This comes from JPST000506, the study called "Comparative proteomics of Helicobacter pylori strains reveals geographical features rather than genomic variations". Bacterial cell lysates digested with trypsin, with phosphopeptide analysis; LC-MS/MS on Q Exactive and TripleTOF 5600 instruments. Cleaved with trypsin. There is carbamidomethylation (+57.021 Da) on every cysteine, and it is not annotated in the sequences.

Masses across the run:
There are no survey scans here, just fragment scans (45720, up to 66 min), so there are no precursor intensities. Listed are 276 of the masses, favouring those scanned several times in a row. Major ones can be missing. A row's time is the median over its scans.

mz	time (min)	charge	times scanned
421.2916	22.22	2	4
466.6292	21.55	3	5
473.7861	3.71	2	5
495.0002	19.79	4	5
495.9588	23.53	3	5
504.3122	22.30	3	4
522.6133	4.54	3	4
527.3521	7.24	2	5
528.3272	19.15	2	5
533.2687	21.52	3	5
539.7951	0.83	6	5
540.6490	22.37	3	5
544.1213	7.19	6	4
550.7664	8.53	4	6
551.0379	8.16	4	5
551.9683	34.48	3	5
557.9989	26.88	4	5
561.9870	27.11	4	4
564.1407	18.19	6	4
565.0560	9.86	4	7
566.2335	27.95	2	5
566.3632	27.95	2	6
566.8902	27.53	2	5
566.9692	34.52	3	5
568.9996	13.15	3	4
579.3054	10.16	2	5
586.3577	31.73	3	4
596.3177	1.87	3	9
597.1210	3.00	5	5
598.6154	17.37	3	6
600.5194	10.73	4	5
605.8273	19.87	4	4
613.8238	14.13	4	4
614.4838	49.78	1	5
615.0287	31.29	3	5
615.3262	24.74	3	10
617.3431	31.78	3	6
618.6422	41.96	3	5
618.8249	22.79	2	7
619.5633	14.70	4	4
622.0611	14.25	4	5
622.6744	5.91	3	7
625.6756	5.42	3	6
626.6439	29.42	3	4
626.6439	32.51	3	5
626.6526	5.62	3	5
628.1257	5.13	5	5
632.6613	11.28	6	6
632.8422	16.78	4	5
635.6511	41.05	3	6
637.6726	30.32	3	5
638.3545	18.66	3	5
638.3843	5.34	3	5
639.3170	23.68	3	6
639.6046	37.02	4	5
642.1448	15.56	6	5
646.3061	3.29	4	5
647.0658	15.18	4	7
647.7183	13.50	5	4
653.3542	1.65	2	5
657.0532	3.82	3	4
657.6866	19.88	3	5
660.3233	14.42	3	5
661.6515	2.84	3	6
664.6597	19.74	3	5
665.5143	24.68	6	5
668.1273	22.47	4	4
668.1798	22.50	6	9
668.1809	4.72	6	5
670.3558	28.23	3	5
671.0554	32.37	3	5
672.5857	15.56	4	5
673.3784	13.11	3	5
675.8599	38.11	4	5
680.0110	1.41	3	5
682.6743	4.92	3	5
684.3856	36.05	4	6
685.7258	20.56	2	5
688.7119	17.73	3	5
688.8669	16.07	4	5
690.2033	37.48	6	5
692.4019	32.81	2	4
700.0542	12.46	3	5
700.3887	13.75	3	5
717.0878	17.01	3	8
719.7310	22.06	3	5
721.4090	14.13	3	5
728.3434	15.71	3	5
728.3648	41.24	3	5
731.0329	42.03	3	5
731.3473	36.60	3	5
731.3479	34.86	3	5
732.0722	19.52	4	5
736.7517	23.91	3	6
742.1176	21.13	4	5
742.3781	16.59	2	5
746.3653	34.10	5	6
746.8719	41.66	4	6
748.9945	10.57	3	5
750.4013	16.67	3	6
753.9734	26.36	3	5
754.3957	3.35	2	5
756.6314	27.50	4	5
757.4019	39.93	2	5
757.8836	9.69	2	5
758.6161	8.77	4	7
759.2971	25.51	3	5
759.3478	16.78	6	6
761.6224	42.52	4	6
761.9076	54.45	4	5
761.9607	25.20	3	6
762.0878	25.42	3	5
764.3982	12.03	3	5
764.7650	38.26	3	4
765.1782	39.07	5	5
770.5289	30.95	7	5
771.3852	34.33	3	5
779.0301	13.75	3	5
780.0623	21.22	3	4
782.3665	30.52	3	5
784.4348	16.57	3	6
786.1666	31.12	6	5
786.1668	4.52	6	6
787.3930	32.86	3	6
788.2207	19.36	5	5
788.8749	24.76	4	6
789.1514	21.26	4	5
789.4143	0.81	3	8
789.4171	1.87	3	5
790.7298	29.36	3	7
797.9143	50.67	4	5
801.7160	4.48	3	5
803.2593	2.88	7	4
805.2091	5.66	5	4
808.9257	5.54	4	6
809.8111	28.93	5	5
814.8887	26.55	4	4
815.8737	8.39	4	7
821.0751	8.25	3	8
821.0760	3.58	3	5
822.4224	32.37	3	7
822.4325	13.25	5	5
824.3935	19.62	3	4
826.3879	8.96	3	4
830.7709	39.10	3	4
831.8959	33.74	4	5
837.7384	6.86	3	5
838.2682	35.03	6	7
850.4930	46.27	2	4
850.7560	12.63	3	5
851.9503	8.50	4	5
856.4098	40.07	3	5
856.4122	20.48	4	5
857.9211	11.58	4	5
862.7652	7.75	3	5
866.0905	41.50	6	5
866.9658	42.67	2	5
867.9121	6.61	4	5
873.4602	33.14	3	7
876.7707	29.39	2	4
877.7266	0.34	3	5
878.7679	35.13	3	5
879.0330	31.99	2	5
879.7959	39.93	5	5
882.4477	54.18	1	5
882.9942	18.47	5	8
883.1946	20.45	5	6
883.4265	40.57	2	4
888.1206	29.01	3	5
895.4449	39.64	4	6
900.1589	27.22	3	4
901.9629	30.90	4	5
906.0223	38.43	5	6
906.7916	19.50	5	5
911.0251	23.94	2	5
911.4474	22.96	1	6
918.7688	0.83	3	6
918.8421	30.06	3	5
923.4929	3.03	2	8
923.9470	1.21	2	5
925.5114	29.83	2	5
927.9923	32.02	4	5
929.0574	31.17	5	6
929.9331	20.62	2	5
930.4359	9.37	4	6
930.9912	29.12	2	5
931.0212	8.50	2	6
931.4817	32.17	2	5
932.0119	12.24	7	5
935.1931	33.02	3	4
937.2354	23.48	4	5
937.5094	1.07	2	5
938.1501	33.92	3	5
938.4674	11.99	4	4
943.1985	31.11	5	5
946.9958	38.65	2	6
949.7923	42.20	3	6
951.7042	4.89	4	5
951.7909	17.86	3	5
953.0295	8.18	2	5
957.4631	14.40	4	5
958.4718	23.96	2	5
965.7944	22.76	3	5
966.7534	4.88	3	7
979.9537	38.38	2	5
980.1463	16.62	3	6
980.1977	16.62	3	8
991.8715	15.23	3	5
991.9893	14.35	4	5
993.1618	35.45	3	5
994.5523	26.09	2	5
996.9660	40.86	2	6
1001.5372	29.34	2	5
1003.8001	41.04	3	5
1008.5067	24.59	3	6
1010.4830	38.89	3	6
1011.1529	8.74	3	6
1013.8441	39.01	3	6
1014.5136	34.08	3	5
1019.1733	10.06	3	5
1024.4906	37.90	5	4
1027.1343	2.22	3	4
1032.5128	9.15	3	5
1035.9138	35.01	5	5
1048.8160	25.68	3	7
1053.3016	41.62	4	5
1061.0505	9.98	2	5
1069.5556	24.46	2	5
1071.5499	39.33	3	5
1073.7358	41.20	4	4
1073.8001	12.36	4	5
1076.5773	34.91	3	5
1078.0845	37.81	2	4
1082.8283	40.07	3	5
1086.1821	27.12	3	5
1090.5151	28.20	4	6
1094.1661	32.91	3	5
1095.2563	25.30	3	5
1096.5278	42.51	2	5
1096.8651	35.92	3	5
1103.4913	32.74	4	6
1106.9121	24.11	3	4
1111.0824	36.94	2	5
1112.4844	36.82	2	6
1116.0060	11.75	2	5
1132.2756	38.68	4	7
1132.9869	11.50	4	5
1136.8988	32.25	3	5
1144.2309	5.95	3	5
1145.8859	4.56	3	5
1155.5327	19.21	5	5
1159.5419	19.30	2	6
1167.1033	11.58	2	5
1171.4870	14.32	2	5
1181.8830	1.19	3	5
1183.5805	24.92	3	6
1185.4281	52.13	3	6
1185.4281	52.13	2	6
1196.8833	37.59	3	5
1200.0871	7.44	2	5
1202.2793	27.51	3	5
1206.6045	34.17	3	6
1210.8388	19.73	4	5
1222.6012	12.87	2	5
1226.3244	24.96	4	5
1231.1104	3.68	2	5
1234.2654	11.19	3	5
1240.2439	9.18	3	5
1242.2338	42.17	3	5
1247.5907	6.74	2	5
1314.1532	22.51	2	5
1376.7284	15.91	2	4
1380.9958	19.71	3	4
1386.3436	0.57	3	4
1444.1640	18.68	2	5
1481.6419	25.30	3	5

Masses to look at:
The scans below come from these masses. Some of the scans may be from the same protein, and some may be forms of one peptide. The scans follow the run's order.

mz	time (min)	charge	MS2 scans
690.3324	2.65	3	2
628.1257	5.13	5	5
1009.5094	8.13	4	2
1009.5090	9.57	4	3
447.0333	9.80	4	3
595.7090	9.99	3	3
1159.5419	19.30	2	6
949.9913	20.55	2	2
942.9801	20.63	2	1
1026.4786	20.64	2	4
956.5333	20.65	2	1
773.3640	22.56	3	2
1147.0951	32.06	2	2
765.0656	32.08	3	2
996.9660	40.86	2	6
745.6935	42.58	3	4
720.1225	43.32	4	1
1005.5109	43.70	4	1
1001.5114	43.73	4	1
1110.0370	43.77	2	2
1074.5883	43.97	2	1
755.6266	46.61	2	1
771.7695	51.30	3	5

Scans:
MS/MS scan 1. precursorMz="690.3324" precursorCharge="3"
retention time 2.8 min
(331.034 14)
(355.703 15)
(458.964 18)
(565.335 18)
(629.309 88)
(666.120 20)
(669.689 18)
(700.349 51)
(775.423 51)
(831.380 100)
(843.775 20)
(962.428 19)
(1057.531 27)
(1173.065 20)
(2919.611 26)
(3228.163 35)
Match: GYLNTAEFGVSVMASFGYR, uncertain
From: NADPH flavin oxidoreductase (frxA, V5SID4), if the peptide is right
Labelled peaks:
m/z 629.31: y5
m/z 700.35: y6
m/z 831.38: y7

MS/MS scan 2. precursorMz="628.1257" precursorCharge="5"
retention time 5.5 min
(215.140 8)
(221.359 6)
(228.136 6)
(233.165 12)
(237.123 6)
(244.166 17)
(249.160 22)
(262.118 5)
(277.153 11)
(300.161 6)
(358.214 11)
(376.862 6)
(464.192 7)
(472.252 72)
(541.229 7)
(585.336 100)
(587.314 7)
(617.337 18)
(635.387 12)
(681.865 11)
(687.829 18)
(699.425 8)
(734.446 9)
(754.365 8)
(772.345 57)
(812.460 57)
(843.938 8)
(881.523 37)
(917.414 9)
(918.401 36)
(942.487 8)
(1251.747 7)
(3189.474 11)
Match: MKEDLKPM(+15.99)AWGAISSLEGASHFVIYLAR, outside chance; M(+15.99)KEDLKPMAWGAISSLEGASHFVIYLAR, outside chance; M(+15.99)KEDLKPMAWGALSSLEGASHFVIYLAR, outside chance
From: NADPH flavin oxidoreductase (frxA, V5SID4), if the peptide is right
Labelled peaks, taking the likeliest candidate:
m/z 635.39: y5
m/z 734.45: y6
m/z 881.52: y7
m/z 617.34: y11^2
m/z 681.87: y12^2
m/z 687.83: b12^2

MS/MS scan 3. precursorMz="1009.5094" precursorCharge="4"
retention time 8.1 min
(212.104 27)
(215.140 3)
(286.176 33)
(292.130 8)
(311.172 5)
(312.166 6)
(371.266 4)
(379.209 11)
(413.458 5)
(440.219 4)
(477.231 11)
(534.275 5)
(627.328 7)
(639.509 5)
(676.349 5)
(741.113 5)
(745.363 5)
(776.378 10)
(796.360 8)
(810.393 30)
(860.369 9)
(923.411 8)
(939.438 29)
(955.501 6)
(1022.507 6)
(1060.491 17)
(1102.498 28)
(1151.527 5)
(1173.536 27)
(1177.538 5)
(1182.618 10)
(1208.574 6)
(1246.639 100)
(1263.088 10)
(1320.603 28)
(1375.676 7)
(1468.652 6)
Match: KLECAHISALEATTLLGTM(+15.99)LGGYNVEPLIM(+15.99)GLESQDK, uncertain
From: a variant or close relative of Aconitate hydratase B (acnB, Q9ZL64), if the peptide is right
Labelled peaks:
m/z 477.23: y4
m/z 776.38: y7
m/z 923.41: y8
m/z 1246.64: y11
m/z 1375.68: y12
m/z 955.50: b18^2

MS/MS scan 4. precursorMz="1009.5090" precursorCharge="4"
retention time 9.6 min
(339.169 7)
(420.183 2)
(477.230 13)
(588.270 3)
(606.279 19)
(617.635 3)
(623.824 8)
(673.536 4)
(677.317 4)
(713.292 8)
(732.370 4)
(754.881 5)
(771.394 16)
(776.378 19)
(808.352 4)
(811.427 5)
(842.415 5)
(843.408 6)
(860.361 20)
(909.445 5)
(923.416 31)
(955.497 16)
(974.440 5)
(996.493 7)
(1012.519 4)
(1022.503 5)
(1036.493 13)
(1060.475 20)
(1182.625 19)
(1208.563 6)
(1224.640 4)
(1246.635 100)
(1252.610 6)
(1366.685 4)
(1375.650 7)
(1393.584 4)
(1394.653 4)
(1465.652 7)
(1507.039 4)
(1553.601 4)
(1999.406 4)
Match: KLECAHISALEATTLLGTM(+15.99)LGGYNVEPLIM(+15.99)GLESQDK, uncertain
From: a variant or close relative of Aconitate hydratase B (acnB, Q9ZL64), if the peptide is right
Labelled peaks:
m/z 477.23: y4
m/z 606.28: y5
m/z 776.38: y7
m/z 923.42: y8
m/z 1036.49: y9
m/z 1246.64: y11
m/z 623.82: y11^2
m/z 1375.65: y12
m/z 955.50: b18^2
m/z 588.27: y5-H2O
m/z 754.88: b14-NH3^2
m/z 811.43: b15-NH3^2
Probable co-eluting peptide: SLYHNQVLSGFAGSTADAFSLFDM(+15.99)FER (3+, m/z 1009.47): y5 713.29, b7 842.42, y6 860.36, y8 1060.48

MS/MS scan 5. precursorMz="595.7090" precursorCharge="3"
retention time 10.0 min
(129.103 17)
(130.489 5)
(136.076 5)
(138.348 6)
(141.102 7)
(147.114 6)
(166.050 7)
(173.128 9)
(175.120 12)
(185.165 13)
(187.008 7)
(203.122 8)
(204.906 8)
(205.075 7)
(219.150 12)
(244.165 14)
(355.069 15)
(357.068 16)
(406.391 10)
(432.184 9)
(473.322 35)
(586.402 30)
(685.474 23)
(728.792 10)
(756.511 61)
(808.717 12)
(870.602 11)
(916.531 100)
Match: VFGRLITEIAVLLRGK, probable
From: Large ribosomal subunit protein uL13 (rplM, P56038)
Labelled peaks:
m/z 147.11: y1
m/z 473.32: y4
m/z 586.40: y5
m/z 685.47: y6
m/z 756.51: y7
m/z 916.53: b8
m/z 129.10: y1-H2O
m/z 219.15: a2

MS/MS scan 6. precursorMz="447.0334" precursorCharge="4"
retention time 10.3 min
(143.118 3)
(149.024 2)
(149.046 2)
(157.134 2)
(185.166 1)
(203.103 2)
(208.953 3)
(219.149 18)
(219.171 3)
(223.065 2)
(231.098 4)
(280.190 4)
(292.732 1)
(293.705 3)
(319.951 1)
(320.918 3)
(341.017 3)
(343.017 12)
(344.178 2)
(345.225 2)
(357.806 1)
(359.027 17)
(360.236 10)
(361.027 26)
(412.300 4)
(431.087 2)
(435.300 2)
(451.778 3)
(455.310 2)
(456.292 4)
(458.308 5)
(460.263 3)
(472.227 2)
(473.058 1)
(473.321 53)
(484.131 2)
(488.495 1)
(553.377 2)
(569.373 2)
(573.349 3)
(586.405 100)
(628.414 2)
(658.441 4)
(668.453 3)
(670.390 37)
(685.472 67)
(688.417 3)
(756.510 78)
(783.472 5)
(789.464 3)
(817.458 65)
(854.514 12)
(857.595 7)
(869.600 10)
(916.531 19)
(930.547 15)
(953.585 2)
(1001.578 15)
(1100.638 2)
Same neutral mass as scan 5, in a different charge state and at about the same time. The peaks in common include scan 5's b8, y4, y5, y6 and y7.
Match: VFGRLITEIAVLLRGK, secure
From: Large ribosomal subunit protein uL13 (rplM, P56038)
Labelled peaks:
m/z 360.24: y3
m/z 473.32: y4
m/z 586.41: y5
m/z 293.71: y5^2
m/z 685.47: y6
m/z 756.51: y7
m/z 869.60: y8
m/z 435.30: y8^2
m/z 460.26: b4
m/z 573.35: b5
m/z 916.53: b8
m/z 1100.64: b10
m/z 455.31: y4-H2O
m/z 456.29: y4-NH3
m/z 569.37: y5-NH3
m/z 668.45: y6-NH3
m/z 219.15: a2
m/z 203.10: internal-TE-CO
m/z 231.10: internal-TE

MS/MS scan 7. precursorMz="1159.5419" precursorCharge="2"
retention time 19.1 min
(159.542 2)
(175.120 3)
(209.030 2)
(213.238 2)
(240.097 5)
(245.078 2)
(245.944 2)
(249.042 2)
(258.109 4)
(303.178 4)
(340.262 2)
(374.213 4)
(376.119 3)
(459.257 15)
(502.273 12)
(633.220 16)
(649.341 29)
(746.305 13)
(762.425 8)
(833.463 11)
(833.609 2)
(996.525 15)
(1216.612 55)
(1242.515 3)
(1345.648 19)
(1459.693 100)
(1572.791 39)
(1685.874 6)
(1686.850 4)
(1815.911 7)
Match: MDEQELINEGYYAIFGAAGAR, secure
From: Aconitate hydratase B (acnB, Q9ZL64)
Labelled peaks:
m/z 175.12: y1
m/z 303.18: y3
m/z 374.21: y4
m/z 502.27: y6
m/z 649.34: y7
m/z 762.43: y8
m/z 833.46: y9
m/z 996.53: y10
m/z 1216.61: y12
m/z 1345.65: y13
m/z 1459.69: y14
m/z 1572.79: y15
m/z 1685.87: y16
m/z 376.12: b3
m/z 633.22: b5
m/z 746.31: b6
m/z 240.10: internal-EQ-H2O
m/z 245.08: internal-DE
m/z 258.11: internal-EQ

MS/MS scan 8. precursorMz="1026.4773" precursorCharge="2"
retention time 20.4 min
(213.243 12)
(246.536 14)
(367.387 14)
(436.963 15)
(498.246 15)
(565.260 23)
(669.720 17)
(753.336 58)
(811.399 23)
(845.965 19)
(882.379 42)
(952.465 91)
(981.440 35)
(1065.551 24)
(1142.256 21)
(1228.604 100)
Match: GFEM(+15.99)LEDFLKACFSSPR picked at isotope +2, uncertain
From: Ribosomal RNA small subunit methyltransferase A (rsmA, O25972), if the peptide is right
Labelled peaks:
m/z 753.34: y6
m/z 952.47: y8
m/z 1065.55: y9

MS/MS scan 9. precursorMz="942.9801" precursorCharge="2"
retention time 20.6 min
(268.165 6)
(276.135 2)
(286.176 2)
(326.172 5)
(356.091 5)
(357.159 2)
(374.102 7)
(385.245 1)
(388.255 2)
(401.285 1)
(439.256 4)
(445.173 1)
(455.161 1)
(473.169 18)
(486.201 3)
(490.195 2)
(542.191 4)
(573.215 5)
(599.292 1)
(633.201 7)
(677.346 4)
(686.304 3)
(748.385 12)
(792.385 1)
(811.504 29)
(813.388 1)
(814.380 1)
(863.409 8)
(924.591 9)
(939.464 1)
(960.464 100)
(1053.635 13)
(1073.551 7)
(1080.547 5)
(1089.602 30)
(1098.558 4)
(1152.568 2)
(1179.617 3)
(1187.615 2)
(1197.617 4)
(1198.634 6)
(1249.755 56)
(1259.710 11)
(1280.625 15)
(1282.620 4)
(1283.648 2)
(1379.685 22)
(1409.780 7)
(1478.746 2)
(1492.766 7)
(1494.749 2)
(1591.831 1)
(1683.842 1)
Match: CSEVCPVEIPLAELIR, probable
From: a variant or close relative of Iron-sulfur cluster-binding protein (DD776_01115, A0A438W3E0)
Labelled peaks:
m/z 401.29: y3
m/z 811.50: y7
m/z 924.59: y8
m/z 1053.64: y9
m/z 1249.76: y11
m/z 1409.78: y12
m/z 326.17: internal-PVE
m/z 357.16: internal-VCP
m/z 439.26: internal-PVEI
m/z 486.20: internal-EVCP

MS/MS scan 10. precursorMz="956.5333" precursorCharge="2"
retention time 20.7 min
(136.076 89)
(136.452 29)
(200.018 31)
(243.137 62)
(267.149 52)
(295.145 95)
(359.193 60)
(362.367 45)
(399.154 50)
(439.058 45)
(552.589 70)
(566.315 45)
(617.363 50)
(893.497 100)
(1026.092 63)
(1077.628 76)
Match: FFLEALNALGTTQFVLK, uncertain
From: Beta sliding clamp (BB406_05220, A0AAE5NY72), if the peptide is right
Labelled peaks:
m/z 893.50: y8
m/z 1077.63: y10
m/z 295.15: b2
m/z 617.36: y5-NH3
m/z 267.15: a2

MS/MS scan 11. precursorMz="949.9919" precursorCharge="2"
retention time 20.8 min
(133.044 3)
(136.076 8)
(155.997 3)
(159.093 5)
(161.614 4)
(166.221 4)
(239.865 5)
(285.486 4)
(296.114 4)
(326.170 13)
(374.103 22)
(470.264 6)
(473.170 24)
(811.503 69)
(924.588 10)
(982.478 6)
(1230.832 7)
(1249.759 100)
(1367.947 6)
Match: CTEVCPVEIPLAELIR, uncertain
From: Iron-sulfur cluster-binding protein (DD776_01115, A0A438W3E0), if the peptide is right
Labelled peaks:
m/z 811.50: y7
m/z 924.59: y8
m/z 1249.76: y11
m/z 133.04: a1
m/z 326.17: internal-PVE

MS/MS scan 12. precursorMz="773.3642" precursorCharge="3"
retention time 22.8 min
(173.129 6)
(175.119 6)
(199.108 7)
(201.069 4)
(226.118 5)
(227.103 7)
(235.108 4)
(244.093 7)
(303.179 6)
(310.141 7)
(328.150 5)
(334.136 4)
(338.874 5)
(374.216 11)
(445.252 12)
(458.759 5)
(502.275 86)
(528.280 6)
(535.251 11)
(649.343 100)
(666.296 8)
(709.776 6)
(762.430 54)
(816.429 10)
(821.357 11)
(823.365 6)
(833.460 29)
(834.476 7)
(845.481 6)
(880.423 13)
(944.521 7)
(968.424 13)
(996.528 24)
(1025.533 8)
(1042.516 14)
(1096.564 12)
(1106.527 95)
The same neutral mass as scan 7, at another charge, but 4 min later. Recurring here: scan 7's y1, y3, y4, y6, y7, y8, y9 and y10.
Match: MDEQELINEGYYAIFGAAGAR, probable
From: Aconitate hydratase B (acnB, Q9ZL64)
Labelled peaks:
m/z 175.12: y1
m/z 303.18: y3
m/z 374.22: y4
m/z 445.25: y5
m/z 502.28: y6
m/z 649.34: y7
m/z 762.43: y8
m/z 833.46: y9
m/z 996.53: y10
m/z 816.43: y9-NH3
m/z 235.11: internal-YA
m/z 244.09: internal-NE

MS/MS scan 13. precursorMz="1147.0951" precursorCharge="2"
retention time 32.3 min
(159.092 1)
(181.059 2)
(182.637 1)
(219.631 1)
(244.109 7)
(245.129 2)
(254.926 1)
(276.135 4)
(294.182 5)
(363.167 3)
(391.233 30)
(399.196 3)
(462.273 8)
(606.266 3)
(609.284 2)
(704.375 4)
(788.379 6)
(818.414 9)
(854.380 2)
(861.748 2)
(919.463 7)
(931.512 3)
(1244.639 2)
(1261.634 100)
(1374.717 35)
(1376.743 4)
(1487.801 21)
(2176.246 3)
Match: GWFQSSLLIGCILNNQAPFK, uncertain; GWFQSSLLLGCILNNQAPFK, uncertain
From: a variant or close relative of Isoleucine--tRNA ligase (ileS, P56456)
Labelled peaks, taking the likeliest candidate:
m/z 294.18: y2
m/z 391.23: y3
m/z 462.27: y4
m/z 704.38: y6
m/z 818.41: y7
m/z 931.51: y8
m/z 1261.63: y11
m/z 1374.72: y12
m/z 1487.80: y13
m/z 244.11: b2
m/z 606.27: b5
m/z 919.46: b8
m/z 788.38: b7-H2O
m/z 245.13: internal-PF
m/z 276.14: internal-FQ
m/z 363.17: internal-FQS
m/z 159.09: Imm-W

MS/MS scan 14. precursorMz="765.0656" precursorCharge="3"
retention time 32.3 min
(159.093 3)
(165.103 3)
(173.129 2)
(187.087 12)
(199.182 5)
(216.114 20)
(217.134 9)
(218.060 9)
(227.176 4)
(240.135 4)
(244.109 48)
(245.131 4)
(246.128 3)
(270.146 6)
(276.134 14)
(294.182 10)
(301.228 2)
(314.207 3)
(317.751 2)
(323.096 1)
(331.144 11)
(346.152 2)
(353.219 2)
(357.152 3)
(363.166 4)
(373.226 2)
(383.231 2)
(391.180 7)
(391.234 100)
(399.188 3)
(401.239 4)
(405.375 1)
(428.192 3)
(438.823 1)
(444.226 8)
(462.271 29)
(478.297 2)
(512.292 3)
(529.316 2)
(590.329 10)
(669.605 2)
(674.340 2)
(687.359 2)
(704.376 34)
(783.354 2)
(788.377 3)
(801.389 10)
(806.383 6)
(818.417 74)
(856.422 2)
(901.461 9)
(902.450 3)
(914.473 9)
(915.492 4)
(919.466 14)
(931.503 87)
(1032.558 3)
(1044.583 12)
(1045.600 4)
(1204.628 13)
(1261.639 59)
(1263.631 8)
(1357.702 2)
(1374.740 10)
Match: GWFQSSLLIGCILNNQAPFK, uncertain; GWFQSSLLLGCILNNQAPFK, uncertain
From: a variant or close relative of Isoleucine--tRNA ligase (ileS, P56456)
Labelled peaks, taking the likeliest candidate:
m/z 294.18: y2
m/z 391.23: y3
m/z 462.27: y4
m/z 590.33: y5
m/z 704.38: y6
m/z 818.42: y7
m/z 931.50: y8
m/z 1044.58: y9
m/z 1204.63: y10
m/z 1261.64: y11
m/z 1374.74: y12
m/z 244.11: b2
m/z 391.18: b3
m/z 806.38: b7
m/z 919.47: b8
m/z 1032.56: b9
m/z 373.23: y3-H2O
m/z 687.36: y6-NH3
m/z 801.39: y7-NH3
m/z 914.47: y8-NH3
m/z 1357.70: y12-NH3
m/z 788.38: b7-H2O
m/z 901.46: b8-H2O
m/z 902.45: b8-NH3
m/z 216.11: a2
m/z 199.18: internal-LL-CO
m/z 217.13: internal-PF-CO
m/z 218.06: internal-GC
m/z 227.18: internal-LL
m/z 245.13: internal-PF
m/z 276.13: internal-FQ
m/z 314.21: internal-SLL
m/z 331.14: internal-IGC
m/z 357.15: internal-NNQ
m/z 363.17: internal-FQS
m/z 401.24: internal-SSLL
m/z 428.19: internal-NNQA
m/z 444.23: internal-LIGC
m/z 159.09: Imm-W

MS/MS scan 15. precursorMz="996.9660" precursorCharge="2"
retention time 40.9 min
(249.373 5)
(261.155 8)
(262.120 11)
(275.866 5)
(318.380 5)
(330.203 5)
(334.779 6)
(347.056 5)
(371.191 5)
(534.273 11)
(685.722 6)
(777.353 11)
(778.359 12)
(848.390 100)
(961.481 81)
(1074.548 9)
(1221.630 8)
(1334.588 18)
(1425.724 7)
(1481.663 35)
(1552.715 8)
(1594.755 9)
Match: CNEPSSPFLIQESLDEK, probable
From: Beta sliding clamp (BB406_05220, A0AAE5NY72)
Labelled peaks:
m/z 848.39: y7
m/z 961.48: y8
m/z 1074.55: y9
m/z 1221.63: y10
m/z 371.19: internal-IQE

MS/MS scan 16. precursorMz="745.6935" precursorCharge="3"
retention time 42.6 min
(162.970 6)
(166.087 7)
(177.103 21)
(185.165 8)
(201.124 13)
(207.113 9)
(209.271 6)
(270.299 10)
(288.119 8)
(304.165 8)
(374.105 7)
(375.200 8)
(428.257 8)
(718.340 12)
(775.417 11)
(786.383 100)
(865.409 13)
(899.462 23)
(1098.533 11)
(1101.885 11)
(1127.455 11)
Match: EGEIDFM(+15.99)LSVAQISYNQFK, uncertain
From: 2-oxoglutarate-acceptor oxidoreductase subunitOorC (HPATCC43504_00788, A0AAD1DCR5), if the peptide is right
Labelled peaks:
m/z 786.38: y6
m/z 899.46: y7
m/z 288.12: a3
m/z 201.12: internal-LS

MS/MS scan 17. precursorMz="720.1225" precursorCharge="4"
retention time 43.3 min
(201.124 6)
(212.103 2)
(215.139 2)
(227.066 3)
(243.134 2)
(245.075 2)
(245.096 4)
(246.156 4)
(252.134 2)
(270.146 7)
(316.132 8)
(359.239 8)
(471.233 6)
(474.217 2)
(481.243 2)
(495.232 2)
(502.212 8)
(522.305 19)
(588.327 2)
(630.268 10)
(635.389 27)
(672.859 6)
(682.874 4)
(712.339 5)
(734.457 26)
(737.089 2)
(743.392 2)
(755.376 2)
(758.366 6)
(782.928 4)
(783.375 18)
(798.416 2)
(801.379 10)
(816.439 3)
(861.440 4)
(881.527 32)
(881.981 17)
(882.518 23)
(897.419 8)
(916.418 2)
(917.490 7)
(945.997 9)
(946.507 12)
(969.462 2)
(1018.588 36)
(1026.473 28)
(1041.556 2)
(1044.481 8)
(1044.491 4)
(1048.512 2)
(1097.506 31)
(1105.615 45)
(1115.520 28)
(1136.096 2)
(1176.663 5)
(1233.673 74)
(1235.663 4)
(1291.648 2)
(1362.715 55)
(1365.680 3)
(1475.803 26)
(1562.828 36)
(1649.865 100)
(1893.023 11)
Match: EDLKPM(+15.99)AWGAISSLEGASHFVIYLAR, uncertain; EDLKPM(+15.99)AWGALSSLEGASHFVIYLAR, uncertain
From: NADPH flavin oxidoreductase (frxA, V5SID4)
Labelled peaks, taking the likeliest candidate:
m/z 246.16: y2
m/z 359.24: y3
m/z 522.31: y4
m/z 635.39: y5
m/z 734.46: y6
m/z 881.53: y7
m/z 1018.59: y8
m/z 1105.62: y9
m/z 1176.66: y10
m/z 1233.67: y11
m/z 1362.72: y12
m/z 1475.80: y13
m/z 1562.83: y14
m/z 1649.87: y15
m/z 881.98: y16^2
m/z 588.33: y16^3
m/z 917.49: y17^2
m/z 946.00: y18^2
m/z 245.08: b2
m/z 801.38: b7
m/z 1044.48: b9
m/z 1115.52: b10
m/z 758.37: b14^2
m/z 672.86: y12-H2O^2
m/z 816.44: y15-H2O^2
m/z 227.07: b2-H2O
m/z 712.34: b6-H2O
m/z 783.38: b7-H2O
m/z 969.46: b8-H2O
m/z 1026.47: b9-H2O
m/z 1097.51: b10-H2O
m/z 201.12: internal-IS
m/z 215.14: internal-LE-CO
m/z 243.13: internal-LE
m/z 245.10: internal-PM(+15.99)
m/z 316.13: internal-PM(+15.99)A
m/z 471.23: internal-SHFV
m/z 502.21: internal-PM(+15.99)AW
m/z 630.27: internal-PM(+15.99)AWGA
m/z 946.51: y18^2 M+1

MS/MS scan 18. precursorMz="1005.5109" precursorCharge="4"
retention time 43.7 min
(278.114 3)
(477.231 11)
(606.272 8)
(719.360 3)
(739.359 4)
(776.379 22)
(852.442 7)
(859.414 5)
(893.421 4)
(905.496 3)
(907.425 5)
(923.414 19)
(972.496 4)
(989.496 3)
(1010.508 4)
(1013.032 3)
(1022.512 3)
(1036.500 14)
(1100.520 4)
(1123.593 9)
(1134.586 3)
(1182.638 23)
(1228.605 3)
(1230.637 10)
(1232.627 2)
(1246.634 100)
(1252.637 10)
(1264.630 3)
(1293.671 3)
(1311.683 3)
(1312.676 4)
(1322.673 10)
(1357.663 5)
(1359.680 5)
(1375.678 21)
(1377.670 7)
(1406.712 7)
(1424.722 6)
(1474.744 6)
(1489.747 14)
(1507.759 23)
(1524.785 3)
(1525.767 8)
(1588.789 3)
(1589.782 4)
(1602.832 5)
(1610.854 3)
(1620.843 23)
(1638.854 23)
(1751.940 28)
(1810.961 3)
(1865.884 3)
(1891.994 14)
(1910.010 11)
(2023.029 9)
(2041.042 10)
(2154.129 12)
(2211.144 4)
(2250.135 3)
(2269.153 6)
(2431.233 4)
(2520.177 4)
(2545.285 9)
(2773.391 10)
Match: KLECAHISALEATTLLGTMLGGYNVEPLIM(+15.99)GLESQDK, secure
From: a variant or close relative of Aconitate hydratase B (acnB, Q9ZL64)
Labelled peaks:
m/z 477.23: y4
m/z 606.27: y5
m/z 719.36: y6
m/z 776.38: y7
m/z 923.41: y8
m/z 1036.50: y9
m/z 1246.63: y11
m/z 1375.68: y12
m/z 1474.74: y13
m/z 1588.79: y14
m/z 1865.88: y17
m/z 739.36: b6
m/z 852.44: b7
m/z 1010.51: b9
m/z 1123.59: b10
m/z 1252.64: b11
m/z 1424.72: b13
m/z 1525.77: b14
m/z 1638.85: b15
m/z 1751.94: b16
m/z 1910.01: b18
m/z 2041.04: b19
m/z 2154.13: b20
m/z 2211.14: b21
m/z 1134.59: b22^2
m/z 2431.23: b23
m/z 2545.29: b24
m/z 1322.67: b25^2
m/z 2773.39: b26
m/z 859.41: y8-CH4SO
m/z 972.50: y9-CH4SO
m/z 1182.64: y11-CH4SO
m/z 1311.68: y12-CH4SO
m/z 1357.66: y12-H2O
m/z 1524.79: y14-CH4SO
m/z 1406.71: b13-H2O
m/z 1507.76: b14-H2O
m/z 1620.84: b15-H2O
m/z 1891.99: b18-H2O
m/z 2023.03: b19-H2O
m/z 1264.63: b24-NH3^2
m/z 1610.85: a15
m/z 278.11: internal-YN
m/z 1312.68: y12-CH4SO M+1
m/z 1589.78: y14 M+1

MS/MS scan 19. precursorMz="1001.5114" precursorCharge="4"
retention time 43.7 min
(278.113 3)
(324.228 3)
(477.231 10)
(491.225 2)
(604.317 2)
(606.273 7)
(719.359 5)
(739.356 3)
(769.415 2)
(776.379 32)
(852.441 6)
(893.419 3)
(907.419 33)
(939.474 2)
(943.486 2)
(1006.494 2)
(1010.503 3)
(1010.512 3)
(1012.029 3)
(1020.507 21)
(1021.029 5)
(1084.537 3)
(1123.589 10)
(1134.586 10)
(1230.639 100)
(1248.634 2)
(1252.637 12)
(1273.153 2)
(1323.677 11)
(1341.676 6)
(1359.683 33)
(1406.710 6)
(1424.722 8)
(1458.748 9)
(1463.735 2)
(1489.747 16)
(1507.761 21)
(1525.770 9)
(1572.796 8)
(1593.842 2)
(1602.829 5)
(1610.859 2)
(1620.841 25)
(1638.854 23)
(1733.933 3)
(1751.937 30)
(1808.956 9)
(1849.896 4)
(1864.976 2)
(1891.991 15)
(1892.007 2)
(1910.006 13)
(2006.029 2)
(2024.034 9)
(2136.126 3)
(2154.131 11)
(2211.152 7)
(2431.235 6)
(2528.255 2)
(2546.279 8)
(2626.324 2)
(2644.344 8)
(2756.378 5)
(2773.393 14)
Relative to scan 18, the neutral mass is about 16.00 Da lighter. Shared peaks include scan 18's b21, b22^2, b23, b26, y4, y5, y6 and y7. Moved by the same mass: scan 18's y8 to 907.42, y9 to 1020.51, y11 to 1230.64, y12 to 1359.68, y13 to 1458.75.
Match: KLECAHISALEATTLLGTMLGGYNVEPLIMGLESQDK, secure
From: a variant or close relative of Aconitate hydratase B (acnB, Q9ZL64)
Labelled peaks:
m/z 477.23: y4
m/z 606.27: y5
m/z 719.36: y6
m/z 776.38: y7
m/z 907.42: y8
m/z 1020.51: y9
m/z 1230.64: y11
m/z 1359.68: y12
m/z 1458.75: y13
m/z 1572.80: y14
m/z 1849.90: y17
m/z 739.36: b6
m/z 852.44: b7
m/z 939.47: b8
m/z 1010.51: b9
m/z 1123.59: b10
m/z 1252.64: b11
m/z 1323.68: b12
m/z 1424.72: b13
m/z 1525.77: b14
m/z 1638.85: b15
m/z 1751.94: b16
m/z 1808.96: b17
m/z 1910.01: b18
m/z 1021.03: b19^2
m/z 2154.13: b20
m/z 2211.15: b21
m/z 1134.59: b22^2
m/z 2431.24: b23
m/z 1273.15: b24^2
m/z 2644.34: b25
m/z 2773.39: b26
m/z 1341.68: y12-H2O
m/z 1406.71: b13-H2O
m/z 1507.76: b14-H2O
m/z 1620.84: b15-H2O
m/z 1733.93: b16-H2O
m/z 1891.99: b18-H2O
m/z 2024.03: b19-NH3
m/z 1012.03: b19-H2O^2
m/z 2136.13: b20-H2O
m/z 2528.26: b24-NH3
m/z 2626.32: b25-H2O
m/z 2756.38: b26-NH3
m/z 1610.86: a15
m/z 278.11: internal-YN
m/z 324.23: internal-PLI

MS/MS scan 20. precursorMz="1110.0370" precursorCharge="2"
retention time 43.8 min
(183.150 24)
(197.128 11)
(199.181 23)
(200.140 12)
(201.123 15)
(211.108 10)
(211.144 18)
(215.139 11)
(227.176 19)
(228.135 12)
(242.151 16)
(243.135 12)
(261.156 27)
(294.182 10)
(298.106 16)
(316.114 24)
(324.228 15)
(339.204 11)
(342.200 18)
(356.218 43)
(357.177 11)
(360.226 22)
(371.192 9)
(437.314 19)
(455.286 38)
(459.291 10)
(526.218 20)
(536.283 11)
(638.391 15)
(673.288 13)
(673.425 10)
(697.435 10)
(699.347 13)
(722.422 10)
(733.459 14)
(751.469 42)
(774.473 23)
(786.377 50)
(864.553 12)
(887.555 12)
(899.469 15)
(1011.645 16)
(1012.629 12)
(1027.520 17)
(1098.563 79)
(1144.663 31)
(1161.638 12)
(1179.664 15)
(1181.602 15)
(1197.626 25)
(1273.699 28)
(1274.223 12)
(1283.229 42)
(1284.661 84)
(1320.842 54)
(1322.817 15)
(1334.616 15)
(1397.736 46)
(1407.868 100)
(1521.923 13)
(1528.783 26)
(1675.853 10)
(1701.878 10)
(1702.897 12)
Match: EGEIDFMLSVAQISYNQFK, secure
From: 2-oxoglutarate-acceptor oxidoreductase subunitOorC (HPATCC43504_00788, A0AAD1DCR5)
Labelled peaks:
m/z 294.18: y2
m/z 536.28: y4
m/z 699.35: y5
m/z 786.38: y6
m/z 899.47: y7
m/z 1027.52: y8
m/z 1098.56: y9
m/z 1197.63: y10
m/z 1284.66: y11
m/z 1397.74: y12
m/z 1528.78: y13
m/z 1675.85: y14
m/z 316.11: b3
m/z 298.11: b3-H2O
m/z 526.22: b5-H2O
m/z 673.29: b6-H2O

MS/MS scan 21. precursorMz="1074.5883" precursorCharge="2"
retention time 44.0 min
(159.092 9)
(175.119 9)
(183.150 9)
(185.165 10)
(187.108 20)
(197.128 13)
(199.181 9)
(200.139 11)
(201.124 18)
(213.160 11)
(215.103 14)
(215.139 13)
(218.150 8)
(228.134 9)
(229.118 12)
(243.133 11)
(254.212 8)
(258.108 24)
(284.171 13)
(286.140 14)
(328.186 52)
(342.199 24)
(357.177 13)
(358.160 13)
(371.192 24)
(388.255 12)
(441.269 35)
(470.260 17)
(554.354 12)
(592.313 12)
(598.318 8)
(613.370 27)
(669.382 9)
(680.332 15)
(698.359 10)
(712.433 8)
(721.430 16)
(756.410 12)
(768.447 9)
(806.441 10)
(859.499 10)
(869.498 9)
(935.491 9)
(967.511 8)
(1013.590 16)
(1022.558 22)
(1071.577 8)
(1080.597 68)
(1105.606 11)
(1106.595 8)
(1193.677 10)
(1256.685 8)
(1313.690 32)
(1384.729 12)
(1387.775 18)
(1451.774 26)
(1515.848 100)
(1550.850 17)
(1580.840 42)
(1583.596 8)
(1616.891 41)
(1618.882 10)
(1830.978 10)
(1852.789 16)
Match: ALGENLVEELLM(+15.99)VSFVGIAK, uncertain; ALGENLVEELLM(+15.99)VSFVGLAK, uncertain
From: a variant or close relative of Isoleucine--tRNA ligase (ileS, P56456)
Labelled peaks, taking the likeliest candidate:
m/z 218.15: y2
m/z 388.26: y4
m/z 721.43: y7
m/z 967.51: y9
m/z 1080.60: y10
m/z 1193.68: y11
m/z 1451.77: y13
m/z 1550.85: y14
m/z 371.19: b4
m/z 598.32: b6
m/z 200.14: y2-H2O
m/z 201.12: y2-NH3
m/z 1387.78: y13-CH4SO

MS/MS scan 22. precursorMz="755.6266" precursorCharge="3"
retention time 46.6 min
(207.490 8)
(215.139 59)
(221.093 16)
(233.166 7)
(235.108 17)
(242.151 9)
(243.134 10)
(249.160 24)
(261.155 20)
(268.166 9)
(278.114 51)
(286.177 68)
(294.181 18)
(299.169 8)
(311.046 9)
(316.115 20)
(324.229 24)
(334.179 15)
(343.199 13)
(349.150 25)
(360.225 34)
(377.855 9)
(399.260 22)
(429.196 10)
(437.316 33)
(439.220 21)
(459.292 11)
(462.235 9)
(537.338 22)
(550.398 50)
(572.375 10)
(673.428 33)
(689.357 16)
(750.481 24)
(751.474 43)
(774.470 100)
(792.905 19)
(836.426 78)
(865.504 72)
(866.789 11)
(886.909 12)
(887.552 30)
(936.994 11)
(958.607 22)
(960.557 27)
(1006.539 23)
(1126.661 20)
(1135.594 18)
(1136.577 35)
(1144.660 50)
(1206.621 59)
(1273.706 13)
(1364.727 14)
Match: unknown

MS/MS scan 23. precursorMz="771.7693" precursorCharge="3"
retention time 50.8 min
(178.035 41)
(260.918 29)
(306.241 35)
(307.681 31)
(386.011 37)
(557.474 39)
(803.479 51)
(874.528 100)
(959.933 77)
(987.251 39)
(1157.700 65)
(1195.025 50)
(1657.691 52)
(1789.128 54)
Match: DEVGNIITQSVVALAITVELTK, uncertain
From: 2-oxoglutarate-acceptor oxidoreductase subunitOorC (HPATCC43504_00788, A0AAD1DCR5), if the peptide is right
Labelled peaks:
m/z 803.48: y7
m/z 874.53: y8
m/z 1157.70: y11

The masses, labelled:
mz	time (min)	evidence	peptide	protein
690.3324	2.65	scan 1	GYLNTAEFGVSVMASFGYR (uncertain)	frxA, if the peptide is right
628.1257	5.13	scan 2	MKEDLKPM(+15.99)AWGAISSLEGASHFVIYLAR (only a guess)	frxA, if the peptide is right
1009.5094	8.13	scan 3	KLECAHISALEATTLLGTM(+15.99)LGGYNVEPLIM(+15.99)GLESQDK (uncertain)	a variant or close relative of acnB, if the peptide is right
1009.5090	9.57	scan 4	KLECAHISALEATTLLGTM(+15.99)LGGYNVEPLIM(+15.99)GLESQDK (uncertain)	a variant or close relative of acnB, if the peptide is right
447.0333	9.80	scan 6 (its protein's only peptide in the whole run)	VFGRLITEIAVLLRGK	rplM (rests on one peptide)
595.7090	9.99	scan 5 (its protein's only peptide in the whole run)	VFGRLITEIAVLLRGK	rplM (rests on one peptide)
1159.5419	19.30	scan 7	MDEQELINEGYYAIFGAAGAR	acnB
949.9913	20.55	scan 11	CTEVCPVEIPLAELIR (uncertain)	Iron-sulfur cluster-binding protein (A0A438W3E0), if the peptide is right
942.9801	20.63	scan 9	CSEVCPVEIPLAELIR	a variant or close relative of Iron-sulfur cluster-binding protein (A0A438W3E0)
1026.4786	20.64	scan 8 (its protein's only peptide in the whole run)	GFEM(+15.99)LEDFLKACFSSPR picked at isotope +2 (uncertain)	rsmA, if the peptide is right (rests on one peptide)
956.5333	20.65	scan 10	FFLEALNALGTTQFVLK (uncertain)	Beta sliding clamp (A0AAE5NY72), if the peptide is right
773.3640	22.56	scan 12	MDEQELINEGYYAIFGAAGAR	acnB
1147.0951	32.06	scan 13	GWFQSSLLIGCILNNQAPFK (I or L uncertain)	a variant or close relative of ileS
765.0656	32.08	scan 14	GWFQSSLLIGCILNNQAPFK (I or L uncertain)	a variant or close relative of ileS
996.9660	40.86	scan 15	CNEPSSPFLIQESLDEK	Beta sliding clamp (A0AAE5NY72)
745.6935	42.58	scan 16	EGEIDFM(+15.99)LSVAQISYNQFK (uncertain)	2-oxoglutarate-acceptor oxidoreductase subunitOorC (A0AAD1DCR5), if the peptide is right
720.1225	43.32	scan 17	EDLKPM(+15.99)AWGAISSLEGASHFVIYLAR (I or L uncertain)	frxA
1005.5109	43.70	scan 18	KLECAHISALEATTLLGTMLGGYNVEPLIM(+15.99)GLESQDK	a variant or close relative of acnB
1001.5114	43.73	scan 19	KLECAHISALEATTLLGTMLGGYNVEPLIMGLESQDK	a variant or close relative of acnB
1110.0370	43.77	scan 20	EGEIDFMLSVAQISYNQFK	2-oxoglutarate-acceptor oxidoreductase subunitOorC (A0AAD1DCR5)
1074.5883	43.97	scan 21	ALGENLVEELLM(+15.99)VSFVGIAK (I or L uncertain)	a variant or close relative of ileS
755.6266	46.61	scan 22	not assigned	-
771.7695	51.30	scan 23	DEVGNIITQSVVALAITVELTK (uncertain)	2-oxoglutarate-acceptor oxidoreductase subunitOorC (A0AAD1DCR5), if the peptide is right

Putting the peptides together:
- Scans 7, 12, 18 and 19: 2 peptides of Aconitate hydratase B (acnB, Q9ZL64) or of its close relatives. Scans 3 and 4 may belong here too.
- Scans 13, 14 and 21: 2 peptides of Isoleucine--tRNA ligase (ileS, P56456) or of its close relatives.